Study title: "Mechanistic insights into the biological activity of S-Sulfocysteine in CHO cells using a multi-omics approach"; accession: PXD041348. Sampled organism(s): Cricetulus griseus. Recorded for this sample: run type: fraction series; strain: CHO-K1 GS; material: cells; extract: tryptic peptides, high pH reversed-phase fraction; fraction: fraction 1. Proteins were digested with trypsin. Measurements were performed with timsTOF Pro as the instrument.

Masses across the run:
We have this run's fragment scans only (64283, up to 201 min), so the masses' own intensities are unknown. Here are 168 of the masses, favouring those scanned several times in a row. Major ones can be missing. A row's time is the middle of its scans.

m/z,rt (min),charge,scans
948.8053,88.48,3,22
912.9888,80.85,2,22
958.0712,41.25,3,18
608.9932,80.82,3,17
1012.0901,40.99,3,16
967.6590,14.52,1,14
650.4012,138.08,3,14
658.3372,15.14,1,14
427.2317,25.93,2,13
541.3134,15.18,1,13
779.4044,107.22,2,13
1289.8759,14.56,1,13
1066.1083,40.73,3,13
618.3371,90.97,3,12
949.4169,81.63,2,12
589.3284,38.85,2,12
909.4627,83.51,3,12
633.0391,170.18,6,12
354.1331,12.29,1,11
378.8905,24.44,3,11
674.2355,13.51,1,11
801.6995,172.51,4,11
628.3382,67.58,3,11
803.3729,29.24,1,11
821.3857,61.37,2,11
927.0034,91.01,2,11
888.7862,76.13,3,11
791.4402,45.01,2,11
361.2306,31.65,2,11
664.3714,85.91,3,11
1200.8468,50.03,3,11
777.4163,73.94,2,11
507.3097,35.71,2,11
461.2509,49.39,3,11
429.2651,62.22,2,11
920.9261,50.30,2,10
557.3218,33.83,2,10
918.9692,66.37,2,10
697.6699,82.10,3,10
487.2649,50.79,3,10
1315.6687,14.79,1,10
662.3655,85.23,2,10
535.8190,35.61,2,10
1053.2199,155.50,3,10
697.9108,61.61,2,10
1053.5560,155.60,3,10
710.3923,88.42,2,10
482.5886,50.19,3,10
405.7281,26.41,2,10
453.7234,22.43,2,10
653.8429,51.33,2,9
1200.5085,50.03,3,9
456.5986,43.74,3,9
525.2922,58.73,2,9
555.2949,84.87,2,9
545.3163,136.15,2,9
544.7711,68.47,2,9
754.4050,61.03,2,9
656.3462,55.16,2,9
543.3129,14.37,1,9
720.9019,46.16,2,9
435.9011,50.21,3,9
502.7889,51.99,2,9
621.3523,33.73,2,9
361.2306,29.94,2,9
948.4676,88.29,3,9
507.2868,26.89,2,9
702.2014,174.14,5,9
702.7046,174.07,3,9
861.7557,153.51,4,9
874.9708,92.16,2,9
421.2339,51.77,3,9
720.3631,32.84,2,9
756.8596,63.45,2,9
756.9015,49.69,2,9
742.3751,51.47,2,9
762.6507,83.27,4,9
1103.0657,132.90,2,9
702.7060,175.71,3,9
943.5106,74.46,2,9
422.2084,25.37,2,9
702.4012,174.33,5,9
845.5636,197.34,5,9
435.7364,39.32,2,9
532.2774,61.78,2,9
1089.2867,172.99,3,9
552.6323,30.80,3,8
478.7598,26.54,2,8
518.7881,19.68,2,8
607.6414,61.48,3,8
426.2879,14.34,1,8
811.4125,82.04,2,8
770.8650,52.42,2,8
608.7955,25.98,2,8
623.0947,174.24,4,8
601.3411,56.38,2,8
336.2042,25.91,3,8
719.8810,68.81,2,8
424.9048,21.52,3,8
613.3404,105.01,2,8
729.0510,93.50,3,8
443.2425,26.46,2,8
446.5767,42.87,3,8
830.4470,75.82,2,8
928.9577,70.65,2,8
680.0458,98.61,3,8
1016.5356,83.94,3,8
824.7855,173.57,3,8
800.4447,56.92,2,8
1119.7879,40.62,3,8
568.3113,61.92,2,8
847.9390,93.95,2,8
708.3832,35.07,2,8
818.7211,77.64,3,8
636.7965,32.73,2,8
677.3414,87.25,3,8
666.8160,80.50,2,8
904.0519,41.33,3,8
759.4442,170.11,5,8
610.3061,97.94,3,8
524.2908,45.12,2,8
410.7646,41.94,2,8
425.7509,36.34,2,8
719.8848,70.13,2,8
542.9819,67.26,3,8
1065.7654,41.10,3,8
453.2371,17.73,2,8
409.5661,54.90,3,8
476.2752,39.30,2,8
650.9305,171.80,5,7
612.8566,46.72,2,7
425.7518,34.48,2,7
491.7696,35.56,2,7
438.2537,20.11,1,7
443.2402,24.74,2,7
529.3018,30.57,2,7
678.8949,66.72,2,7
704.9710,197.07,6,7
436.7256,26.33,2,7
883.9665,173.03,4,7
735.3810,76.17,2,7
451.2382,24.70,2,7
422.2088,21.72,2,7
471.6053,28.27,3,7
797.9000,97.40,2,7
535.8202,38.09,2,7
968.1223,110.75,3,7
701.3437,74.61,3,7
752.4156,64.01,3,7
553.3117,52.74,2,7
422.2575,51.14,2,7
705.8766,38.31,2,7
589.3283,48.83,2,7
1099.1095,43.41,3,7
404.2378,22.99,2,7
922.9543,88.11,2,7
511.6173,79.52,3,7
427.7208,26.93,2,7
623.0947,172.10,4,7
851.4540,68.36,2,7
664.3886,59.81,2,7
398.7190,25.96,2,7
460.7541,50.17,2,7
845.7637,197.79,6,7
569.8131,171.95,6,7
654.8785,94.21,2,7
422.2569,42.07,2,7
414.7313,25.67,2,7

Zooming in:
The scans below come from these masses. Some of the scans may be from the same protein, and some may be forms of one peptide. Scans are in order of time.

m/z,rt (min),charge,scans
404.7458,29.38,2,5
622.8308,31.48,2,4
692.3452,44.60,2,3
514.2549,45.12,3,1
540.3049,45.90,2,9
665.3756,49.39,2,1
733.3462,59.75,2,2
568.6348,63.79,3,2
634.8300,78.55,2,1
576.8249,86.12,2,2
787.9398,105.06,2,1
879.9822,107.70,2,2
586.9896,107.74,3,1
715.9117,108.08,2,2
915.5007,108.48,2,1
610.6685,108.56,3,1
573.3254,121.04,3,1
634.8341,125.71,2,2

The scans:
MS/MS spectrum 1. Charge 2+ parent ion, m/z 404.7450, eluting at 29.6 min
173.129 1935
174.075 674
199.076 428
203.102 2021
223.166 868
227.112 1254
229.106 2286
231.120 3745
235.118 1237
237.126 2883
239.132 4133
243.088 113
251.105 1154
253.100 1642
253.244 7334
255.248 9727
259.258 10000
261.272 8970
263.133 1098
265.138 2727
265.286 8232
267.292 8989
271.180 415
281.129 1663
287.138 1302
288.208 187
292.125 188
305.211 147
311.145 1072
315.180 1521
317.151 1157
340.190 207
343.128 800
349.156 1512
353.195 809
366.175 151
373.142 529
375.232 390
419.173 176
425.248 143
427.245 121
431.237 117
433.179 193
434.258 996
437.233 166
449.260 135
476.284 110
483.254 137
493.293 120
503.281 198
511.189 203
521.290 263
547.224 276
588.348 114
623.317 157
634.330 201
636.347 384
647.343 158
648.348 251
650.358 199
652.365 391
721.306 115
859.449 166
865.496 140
Peak identities: no assignments
Peptide: unidentified

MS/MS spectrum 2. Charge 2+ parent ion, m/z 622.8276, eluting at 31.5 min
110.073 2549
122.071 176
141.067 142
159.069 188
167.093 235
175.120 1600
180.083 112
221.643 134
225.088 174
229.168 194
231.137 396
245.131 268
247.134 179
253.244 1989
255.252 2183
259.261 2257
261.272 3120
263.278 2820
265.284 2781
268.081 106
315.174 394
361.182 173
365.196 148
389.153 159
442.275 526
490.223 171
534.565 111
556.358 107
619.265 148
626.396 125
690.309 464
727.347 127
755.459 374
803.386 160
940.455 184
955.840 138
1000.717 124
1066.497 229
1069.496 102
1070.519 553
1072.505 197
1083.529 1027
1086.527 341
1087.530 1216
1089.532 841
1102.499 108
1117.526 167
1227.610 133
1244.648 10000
Peak identities:
1244.65,precursor
110.07,Imm-H
175.12,y1
442.28,b1
690.31,y6
361.18,y3
490.22,y4
803.39,y7
619.27,y5
626.40,b3
Peptide: (+304.21)-HIAEEADR
Conf.: fairly confident, 90%

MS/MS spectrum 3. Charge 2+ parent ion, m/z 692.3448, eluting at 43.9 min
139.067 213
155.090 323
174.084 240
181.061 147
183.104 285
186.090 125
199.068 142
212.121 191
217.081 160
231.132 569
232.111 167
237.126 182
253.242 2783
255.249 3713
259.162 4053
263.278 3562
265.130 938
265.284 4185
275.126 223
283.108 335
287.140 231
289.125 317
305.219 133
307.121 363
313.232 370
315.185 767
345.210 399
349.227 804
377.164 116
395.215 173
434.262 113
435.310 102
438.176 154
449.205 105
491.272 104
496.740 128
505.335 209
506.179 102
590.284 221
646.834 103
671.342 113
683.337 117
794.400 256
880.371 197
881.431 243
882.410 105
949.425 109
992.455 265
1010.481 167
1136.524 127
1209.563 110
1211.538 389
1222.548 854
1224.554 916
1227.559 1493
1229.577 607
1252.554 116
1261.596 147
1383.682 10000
Peak identities:
1383.68,precursor
992.46,y8
794.40,b4
881.43,b5
287.14,y5-NH3^2
590.28,y5
505.34,b2
1010.48,b6
683.34,precursor-H2O^2
1209.56,b8
Peptide: (+304.21)-SLC(+57.02)ESEQAR
Conf.: fairly confident, 90%

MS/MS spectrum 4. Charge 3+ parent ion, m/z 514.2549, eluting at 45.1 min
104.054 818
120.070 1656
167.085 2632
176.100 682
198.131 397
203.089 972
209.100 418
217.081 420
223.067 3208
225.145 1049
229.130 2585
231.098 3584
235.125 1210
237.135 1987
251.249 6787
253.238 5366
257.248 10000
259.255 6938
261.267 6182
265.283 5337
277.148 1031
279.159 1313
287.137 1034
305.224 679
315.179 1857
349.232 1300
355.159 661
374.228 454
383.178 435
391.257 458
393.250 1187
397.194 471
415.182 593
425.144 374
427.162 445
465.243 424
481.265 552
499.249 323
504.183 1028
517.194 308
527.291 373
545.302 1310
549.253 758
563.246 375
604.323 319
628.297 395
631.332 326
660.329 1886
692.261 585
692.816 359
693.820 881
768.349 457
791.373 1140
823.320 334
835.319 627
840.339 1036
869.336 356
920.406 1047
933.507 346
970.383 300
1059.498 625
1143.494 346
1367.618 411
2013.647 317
Peak identities:
660.33,y5
545.30,y4
791.37,y6
920.41,y7
104.05,Imm-M
1059.50,y8-NH3
465.24,b1
563.25,b6^2
527.29,y4-H2O
604.32,b2-NH3
Peptide: (+304.21)-C(+57.02)REMDEQIR
Conf.: fairly confident, 90%

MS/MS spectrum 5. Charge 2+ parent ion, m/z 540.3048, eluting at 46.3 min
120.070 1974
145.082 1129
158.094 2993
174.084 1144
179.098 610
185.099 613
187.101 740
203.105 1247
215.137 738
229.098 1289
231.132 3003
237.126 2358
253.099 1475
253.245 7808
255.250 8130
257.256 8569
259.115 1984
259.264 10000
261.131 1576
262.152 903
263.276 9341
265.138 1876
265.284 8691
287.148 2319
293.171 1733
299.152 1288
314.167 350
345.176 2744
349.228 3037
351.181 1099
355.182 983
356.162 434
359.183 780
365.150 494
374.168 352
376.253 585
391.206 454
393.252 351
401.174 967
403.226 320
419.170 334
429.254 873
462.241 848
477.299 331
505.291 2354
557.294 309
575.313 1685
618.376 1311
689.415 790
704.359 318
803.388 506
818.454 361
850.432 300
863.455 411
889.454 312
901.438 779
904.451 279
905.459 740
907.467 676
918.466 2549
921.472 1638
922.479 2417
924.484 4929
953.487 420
Peak identities:
158.09,y1-NH3
505.29,b2
575.31,y5
618.38,b3
262.15,y2
689.42,b4
376.25,b1
818.45,b5
374.17,y3-NH3
477.30,a2
704.36,y6
557.29,y5-H2O
Peptide: (+304.21)-AELAESR
Conf.: fairly confident, 90%

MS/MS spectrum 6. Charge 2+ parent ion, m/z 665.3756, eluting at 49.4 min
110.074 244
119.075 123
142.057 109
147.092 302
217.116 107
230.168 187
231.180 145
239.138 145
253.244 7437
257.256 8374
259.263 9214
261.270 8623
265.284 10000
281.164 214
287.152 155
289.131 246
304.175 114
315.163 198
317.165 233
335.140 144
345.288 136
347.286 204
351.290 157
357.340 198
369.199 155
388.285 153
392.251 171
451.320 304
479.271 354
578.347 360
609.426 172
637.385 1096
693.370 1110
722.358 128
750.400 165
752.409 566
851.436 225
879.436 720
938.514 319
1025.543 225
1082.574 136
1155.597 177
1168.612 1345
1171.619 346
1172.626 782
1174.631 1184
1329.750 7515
Peak identities:
1329.75,precursor
693.37,b4
637.39,y3
879.44,b6
752.41,y4
578.35,b3
479.27,b2
938.51,y6
451.32,y1
392.25,b1
750.40,b5
Peptide: (+304.21)-SSVDGEK(+304.21)
Conf.: fairly confident, 90%

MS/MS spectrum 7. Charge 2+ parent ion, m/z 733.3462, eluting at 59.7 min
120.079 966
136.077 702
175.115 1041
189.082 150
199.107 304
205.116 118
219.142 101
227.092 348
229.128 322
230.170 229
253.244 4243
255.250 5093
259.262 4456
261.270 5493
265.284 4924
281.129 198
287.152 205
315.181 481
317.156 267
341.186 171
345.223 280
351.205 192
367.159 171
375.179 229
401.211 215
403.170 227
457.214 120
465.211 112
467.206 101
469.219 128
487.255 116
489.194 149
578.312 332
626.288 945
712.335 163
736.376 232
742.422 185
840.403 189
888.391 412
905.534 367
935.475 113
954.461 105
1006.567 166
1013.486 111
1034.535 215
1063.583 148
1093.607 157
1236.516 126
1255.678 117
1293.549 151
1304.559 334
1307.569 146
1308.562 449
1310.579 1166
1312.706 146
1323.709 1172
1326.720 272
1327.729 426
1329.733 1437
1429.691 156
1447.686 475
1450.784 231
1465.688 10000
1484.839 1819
Peak identities: no assignments
Peptide: not identified

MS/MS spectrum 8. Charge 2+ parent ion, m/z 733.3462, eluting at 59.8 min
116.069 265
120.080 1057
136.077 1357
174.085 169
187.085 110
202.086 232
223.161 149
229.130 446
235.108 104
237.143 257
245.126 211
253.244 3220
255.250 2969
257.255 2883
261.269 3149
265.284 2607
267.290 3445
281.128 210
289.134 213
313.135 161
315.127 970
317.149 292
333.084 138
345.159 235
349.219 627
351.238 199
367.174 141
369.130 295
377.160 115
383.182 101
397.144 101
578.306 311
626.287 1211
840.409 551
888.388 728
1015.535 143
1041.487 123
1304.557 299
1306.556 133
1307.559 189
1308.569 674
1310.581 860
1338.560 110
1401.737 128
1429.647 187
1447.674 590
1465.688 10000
Peak identities:
1465.69,precursor
136.08,Imm-Y
626.29,y5
120.08,Imm-F
888.39,y7
840.41,b5
578.31,b3
245.13,y2-NH3
1041.49,b7
Peptide: (+304.21)-GTDFDNSYSR
Conf.: tentative, 55%

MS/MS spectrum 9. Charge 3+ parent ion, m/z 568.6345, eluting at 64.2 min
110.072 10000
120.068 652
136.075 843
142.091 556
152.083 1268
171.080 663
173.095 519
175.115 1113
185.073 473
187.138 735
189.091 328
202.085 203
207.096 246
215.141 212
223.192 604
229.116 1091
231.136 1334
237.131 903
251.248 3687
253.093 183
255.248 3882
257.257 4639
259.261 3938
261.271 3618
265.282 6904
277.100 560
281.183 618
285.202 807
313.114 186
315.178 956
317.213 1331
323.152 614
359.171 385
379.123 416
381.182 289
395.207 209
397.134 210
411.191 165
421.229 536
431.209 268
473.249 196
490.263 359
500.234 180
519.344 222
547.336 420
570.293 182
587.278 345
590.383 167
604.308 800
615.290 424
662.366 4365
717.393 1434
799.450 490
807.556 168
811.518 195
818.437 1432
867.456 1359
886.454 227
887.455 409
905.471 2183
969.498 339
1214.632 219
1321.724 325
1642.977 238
Peak identities:
110.07,Imm-H
662.37,b3
905.47,y8
717.39,y6
818.44,y7
604.31,y5
547.34,b2
887.46,y8-H2O
490.26,y4
587.28,y5-NH3
969.50,b6-H2O
886.45,b5
519.34,a2
1214.63,b8
Peptide: (+304.21)-ELDHSTLNESVR
Conf.: confident, 99%

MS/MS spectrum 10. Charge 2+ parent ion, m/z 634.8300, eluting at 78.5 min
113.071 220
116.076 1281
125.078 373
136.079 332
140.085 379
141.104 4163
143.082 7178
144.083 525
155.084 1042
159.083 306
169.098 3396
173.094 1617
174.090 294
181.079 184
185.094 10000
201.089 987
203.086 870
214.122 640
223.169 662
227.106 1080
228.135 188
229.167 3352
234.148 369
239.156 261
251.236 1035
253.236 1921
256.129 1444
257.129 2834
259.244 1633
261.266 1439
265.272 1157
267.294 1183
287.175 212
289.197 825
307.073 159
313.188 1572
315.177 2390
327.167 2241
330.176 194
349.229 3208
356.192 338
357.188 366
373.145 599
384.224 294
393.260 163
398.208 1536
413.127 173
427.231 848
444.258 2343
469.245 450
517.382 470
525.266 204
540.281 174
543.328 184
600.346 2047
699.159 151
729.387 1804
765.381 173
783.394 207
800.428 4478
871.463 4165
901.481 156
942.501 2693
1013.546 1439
Peak identities:
185.09,b2
143.08,AA internal
800.43,y8
871.46,y9
141.10,PA-CO internal
169.10,PA internal
942.50,y10
444.26,y4
327.17,b4
600.35,y6
729.39,y7
173.09,AT internal
398.21,b5
256.13,b3
1013.55,y11
201.09,AE internal
427.23,y4-NH3
469.25,b6
356.19,y7-H2O^2
783.39,y8-NH3
330.18,y3-NH3
228.14,a3
543.33,y5
540.28,b7
Peptide: (+42.01)-AAAAAAAEGVPATR
Conf.: confident, 99%

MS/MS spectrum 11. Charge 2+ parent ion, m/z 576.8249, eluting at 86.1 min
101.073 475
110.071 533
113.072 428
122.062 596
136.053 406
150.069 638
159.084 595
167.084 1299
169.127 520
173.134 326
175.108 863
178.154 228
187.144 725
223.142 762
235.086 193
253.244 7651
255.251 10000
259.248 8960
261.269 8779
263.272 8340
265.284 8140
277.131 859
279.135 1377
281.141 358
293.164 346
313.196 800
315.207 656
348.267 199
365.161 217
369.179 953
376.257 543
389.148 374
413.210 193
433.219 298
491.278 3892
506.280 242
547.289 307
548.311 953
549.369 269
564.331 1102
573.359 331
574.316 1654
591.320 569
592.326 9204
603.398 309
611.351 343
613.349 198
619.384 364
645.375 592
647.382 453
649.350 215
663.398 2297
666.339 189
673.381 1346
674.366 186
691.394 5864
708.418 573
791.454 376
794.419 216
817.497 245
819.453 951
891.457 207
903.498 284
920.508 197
Peak identities:
592.33,b3
691.39,b4
491.28,b2
663.40,a4
574.32,b3-H2O
673.38,b4-H2O
564.33,a3
819.45,b5
791.45,a5
920.51,b6
Peptide: (+304.21)-ADTVQTTI
Conf.: confident, 98%

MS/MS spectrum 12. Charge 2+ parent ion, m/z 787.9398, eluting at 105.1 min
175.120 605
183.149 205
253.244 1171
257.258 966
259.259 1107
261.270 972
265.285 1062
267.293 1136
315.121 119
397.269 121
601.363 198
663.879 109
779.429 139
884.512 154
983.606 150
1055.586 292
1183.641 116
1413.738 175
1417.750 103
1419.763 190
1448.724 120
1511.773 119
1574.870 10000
Peak identities:
1574.87,precursor
175.12,y1
1055.59,y9
601.36,y5
779.43,precursor-NH3^2
1183.64,y11
Peptide: (+304.21)-SGAPLEDVVIDR
Conf.: leaning, 80%

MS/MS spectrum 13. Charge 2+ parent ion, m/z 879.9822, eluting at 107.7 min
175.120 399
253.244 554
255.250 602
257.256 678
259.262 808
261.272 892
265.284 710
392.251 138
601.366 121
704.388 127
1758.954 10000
Peak identities:
1758.95,precursor
175.12,y1
392.25,b1
704.39,b5
601.37,y5
Peptide: (+304.21)-SPSGAPLEDVVIDR
Conf.: fairly confident, 85%

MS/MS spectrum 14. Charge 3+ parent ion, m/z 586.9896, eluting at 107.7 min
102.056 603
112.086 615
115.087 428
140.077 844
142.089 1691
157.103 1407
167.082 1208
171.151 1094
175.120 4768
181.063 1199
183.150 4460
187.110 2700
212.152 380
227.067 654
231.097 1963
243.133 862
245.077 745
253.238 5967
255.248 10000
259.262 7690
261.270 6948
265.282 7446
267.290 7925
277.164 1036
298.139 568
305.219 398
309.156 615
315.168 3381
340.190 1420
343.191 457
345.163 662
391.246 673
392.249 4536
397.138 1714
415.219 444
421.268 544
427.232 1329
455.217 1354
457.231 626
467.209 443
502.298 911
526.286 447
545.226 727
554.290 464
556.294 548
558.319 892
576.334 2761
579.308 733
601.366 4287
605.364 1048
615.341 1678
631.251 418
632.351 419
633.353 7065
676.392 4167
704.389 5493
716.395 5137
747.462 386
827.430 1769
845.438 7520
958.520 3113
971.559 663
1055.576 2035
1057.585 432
Same neutral mass as scan 13, in a different charge state and at about the same time. The peaks in common include scan 13's b1, b5, y1 and y5.
Peak identities:
845.44,y7
633.35,b4
704.39,b5
716.40,y6
175.12,y1
392.25,b1
601.37,y5
676.39,a5
958.52,y8
576.33,b3
1055.58,y9
827.43,y7-H2O
615.34,b4-H2O
340.19,PLE internal
455.22,PLED internal
502.30,y4
558.32,b3-H2O
457.23,LEDV internal
112.09,Imm-R-NH3
102.06,Imm-E
Peptide: (+304.21)-SPSGAPLEDVVIDR
Conf.: confident, 99%

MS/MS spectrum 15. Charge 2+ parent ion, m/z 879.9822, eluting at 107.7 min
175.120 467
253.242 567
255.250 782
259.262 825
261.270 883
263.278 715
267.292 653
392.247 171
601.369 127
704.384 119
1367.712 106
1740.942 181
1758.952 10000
Same precursor as scan 13 and at about the same time. Recurring here: that scan's b1, b5, y1 and y5.
Peak identities:
1758.95,precursor
175.12,y1
392.25,b1
601.37,y5
704.38,b5
1367.71,y13
Peptide: (+304.21)-SPSGAPLEDVVIDR
Conf.: fairly confident, 90%

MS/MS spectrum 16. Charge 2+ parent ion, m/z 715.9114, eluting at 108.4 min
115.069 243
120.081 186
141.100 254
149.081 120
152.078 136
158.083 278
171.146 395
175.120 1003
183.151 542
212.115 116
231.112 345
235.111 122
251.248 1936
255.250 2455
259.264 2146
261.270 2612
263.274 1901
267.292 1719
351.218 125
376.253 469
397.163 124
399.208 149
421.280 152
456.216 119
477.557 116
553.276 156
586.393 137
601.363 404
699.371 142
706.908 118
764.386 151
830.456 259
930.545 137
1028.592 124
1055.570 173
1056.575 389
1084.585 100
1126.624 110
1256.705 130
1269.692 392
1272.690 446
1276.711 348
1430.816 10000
Relative to scan 14, the neutral mass is about 328.14 Da lighter. Shared peaks include scan 14's y1, y5 and y9. Moved by the same mass: scan 14's b5 to 376.25 (b1 here).
Peak identities:
1430.82,precursor
175.12,y1
376.25,b1
601.36,y5
830.46,b5
1055.57,y9
699.37,y6-NH3
586.39,b3
1256.71,b9
1028.59,b7
706.91,precursor-H2O^2
Peptide: (+304.21)-APLEDVVIDR
Conf.: leaning, 70%

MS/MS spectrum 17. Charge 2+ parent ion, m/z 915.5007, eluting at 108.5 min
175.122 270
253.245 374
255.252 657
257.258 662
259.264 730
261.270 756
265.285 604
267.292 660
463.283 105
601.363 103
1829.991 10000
Compared with scan 13, this peptide measures about 71.04 Da heavier. The peaks in common include scan 13's y1 and y5. Shifted by that mass: that scan's b1 to 463.28 (b2 here).
Peak identities:
1829.99,precursor
175.12,y1
463.28,b2
601.36,y5
Peptide: (+304.21)-ASPSGAPLEDVVIDR
Conf.: tentative, 60%

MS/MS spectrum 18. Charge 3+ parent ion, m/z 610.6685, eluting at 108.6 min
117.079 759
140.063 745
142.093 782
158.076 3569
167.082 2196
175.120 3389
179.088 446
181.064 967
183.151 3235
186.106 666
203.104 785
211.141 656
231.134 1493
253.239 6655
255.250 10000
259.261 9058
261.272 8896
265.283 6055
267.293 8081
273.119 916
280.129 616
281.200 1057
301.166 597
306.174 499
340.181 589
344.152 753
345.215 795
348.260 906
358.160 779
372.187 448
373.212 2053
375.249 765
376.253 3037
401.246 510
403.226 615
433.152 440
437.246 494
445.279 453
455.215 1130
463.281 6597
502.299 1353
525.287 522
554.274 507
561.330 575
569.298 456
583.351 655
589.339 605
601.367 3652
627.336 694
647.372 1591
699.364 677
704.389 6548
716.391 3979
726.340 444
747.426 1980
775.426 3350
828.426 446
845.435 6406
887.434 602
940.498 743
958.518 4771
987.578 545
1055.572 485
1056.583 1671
Compared with scan 13, this peptide measures about 71.03 Da heavier. Recurring here: scan 13's y1 and y5. Shifted by that mass: scan 13's b1 to 463.28 (b2 here), b5 to 775.43 (b6 here).
Peak identities:
463.28,b2
704.39,b5
845.44,y7
958.52,y8
716.39,y6
601.37,y5
175.12,y1
775.43,b6
376.25,b1
747.43,a6
647.37,b4
502.30,y4
455.22,PLED internal
273.12,y2-NH3
348.26,a1
358.16,LED internal
940.50,y8-H2O
699.36,y6-NH3
583.35,y5-H2O
403.23,y3
1055.57,y9
445.28,b2-H2O
Peptide: (+304.21)-ASPSGAPLEDVVIDR
Conf.: confident, 99%

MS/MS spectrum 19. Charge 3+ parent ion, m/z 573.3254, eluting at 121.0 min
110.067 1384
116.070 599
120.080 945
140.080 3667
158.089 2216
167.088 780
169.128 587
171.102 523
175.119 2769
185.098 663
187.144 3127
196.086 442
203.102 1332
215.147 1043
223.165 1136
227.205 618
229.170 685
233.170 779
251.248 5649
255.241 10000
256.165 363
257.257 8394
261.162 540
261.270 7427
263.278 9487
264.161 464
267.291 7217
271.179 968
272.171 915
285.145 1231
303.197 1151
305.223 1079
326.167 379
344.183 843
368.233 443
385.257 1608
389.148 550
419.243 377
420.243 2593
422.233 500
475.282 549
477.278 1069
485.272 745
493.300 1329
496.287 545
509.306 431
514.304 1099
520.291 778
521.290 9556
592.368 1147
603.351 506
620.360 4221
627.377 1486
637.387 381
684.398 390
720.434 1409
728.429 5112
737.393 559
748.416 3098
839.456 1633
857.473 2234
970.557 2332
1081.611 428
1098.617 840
Peak identities:
521.29,b2
728.43,y6
620.36,b3
748.42,b4
175.12,y1
420.24,b1
970.56,y8
857.47,y7
839.46,y7-H2O
385.26,y3
627.38,y5
493.30,a2
592.37,a3
514.30,y4
272.17,y2
344.18,LET internal
1098.62,y9
496.29,y4-H2O
368.23,y3-NH3
Peptide: (+304.21)-DTVQLETLELPR
Conf.: confident, 99%

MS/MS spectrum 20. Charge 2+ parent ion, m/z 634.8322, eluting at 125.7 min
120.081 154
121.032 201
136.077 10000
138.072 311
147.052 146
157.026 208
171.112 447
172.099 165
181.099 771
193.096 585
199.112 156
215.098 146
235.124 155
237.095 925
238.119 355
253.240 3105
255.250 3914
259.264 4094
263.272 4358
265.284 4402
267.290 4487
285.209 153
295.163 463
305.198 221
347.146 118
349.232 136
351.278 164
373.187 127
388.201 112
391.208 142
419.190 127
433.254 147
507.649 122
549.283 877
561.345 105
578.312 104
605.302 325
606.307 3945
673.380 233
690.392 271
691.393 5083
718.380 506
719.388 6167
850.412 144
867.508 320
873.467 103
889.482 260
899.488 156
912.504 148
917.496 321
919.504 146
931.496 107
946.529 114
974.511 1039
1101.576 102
Peak identities:
136.08,Imm-Y
719.39,b4
691.39,a4
606.31,b3
974.51,b7
549.28,b2
295.16,y2
917.50,b6
899.49,b6-H2O
419.19,PTGY internal
578.31,a3
Peptide: (+304.21)-EDGLPTGYL
Conf.: fairly confident, 90%

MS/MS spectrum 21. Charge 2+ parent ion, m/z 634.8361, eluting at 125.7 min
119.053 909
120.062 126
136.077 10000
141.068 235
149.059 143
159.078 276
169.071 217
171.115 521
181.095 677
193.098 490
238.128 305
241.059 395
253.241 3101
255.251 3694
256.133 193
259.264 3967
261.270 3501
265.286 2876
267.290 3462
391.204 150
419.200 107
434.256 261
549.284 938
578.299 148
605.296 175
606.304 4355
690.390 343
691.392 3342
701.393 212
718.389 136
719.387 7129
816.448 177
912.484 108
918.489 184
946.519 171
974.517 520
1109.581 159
The same precursor as scan 20 and at about the same time. Recurring here: that scan's b2, b3, b4 and b7.
Peak identities:
136.08,Imm-Y
719.39,b4
606.30,b3
691.39,a4
549.28,b2
974.52,b7
159.08,TG internal
434.26,b1
816.45,b5
946.52,a7
Peptide: (+304.21)-EDGLPTGYL
Conf.: confident, 98%

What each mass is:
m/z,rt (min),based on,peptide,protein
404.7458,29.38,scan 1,unassigned,-
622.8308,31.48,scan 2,(+304.21)-HIAEEADR,Tubulin alpha-1B chain (A0A061HUU1)
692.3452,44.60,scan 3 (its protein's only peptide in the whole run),(+304.21)-SLC(+57.02)ESEQAR,Ubiquitin recognition factor in ER-associated degradation protein 1 (A0A061I3Z6) (rests on one peptide)
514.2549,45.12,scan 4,(+304.21)-C(+57.02)REMDEQIR,Tubulin alpha-1B chain (A0A061HUU1)
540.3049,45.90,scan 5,(+304.21)-AELAESR,Tubulin alpha-1B chain (A0A061HUU1)
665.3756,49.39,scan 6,(+304.21)-SSVDGEK(+304.21),Protein YIPF (A0A061HXZ7)
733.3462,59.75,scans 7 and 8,(+304.21)-GTDFDNSYSR (uncertain),"Fkbp10, if the peptide is right"
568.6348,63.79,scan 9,(+304.21)-ELDHSTLNESVR,Protein YIPF (A0A061HXZ7)
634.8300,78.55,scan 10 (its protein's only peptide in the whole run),(+42.01)-AAAAAAAEGVPATR,"Biogenesis of lysosomal organelles complex-1, subunit 2 (A0A8C2MD25) (rests on one peptide)"
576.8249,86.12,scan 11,(+304.21)-ADTVQTTI,Fkbp10
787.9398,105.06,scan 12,(+304.21)-SGAPLEDVVIDR (uncertain),"Fkbp10, if the peptide is right"
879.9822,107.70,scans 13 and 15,(+304.21)-SPSGAPLEDVVIDR,Fkbp10
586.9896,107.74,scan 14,(+304.21)-SPSGAPLEDVVIDR,Fkbp10
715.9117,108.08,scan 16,(+304.21)-APLEDVVIDR (uncertain),"Fkbp10, if the peptide is right"
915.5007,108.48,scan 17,(+304.21)-ASPSGAPLEDVVIDR (uncertain),"Fkbp10, if the peptide is right"
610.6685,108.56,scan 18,(+304.21)-ASPSGAPLEDVVIDR,Fkbp10
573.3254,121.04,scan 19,(+304.21)-DTVQLETLELPR,Fkbp10
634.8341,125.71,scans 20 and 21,(+304.21)-EDGLPTGYL,Fkbp10

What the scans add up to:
- Scans 2, 4 and 5: 3 peptides of Tubulin alpha-1B chain (H671_xg20191, A0A061HUU1). These scans cover residues 474-481 and 504-519 of its 603 residues.
- Scans 6 and 9: 2 peptides of Protein YIPF (H671_xg20401, A0A061HXZ7). These scans cover residues 70-81 and 130-136 of its 257 residues.
- Scans 11, 13, 14, 15, 18, 19, 20 and 21: 5 peptides of peptidylprolyl isomerase (Fkbp10, G3HLV1). These scans cover residues 33-47, 152-159, 265-276 and 485-493 of its 581 residues. Scans 8, 12, 16 and 17 may belong here too.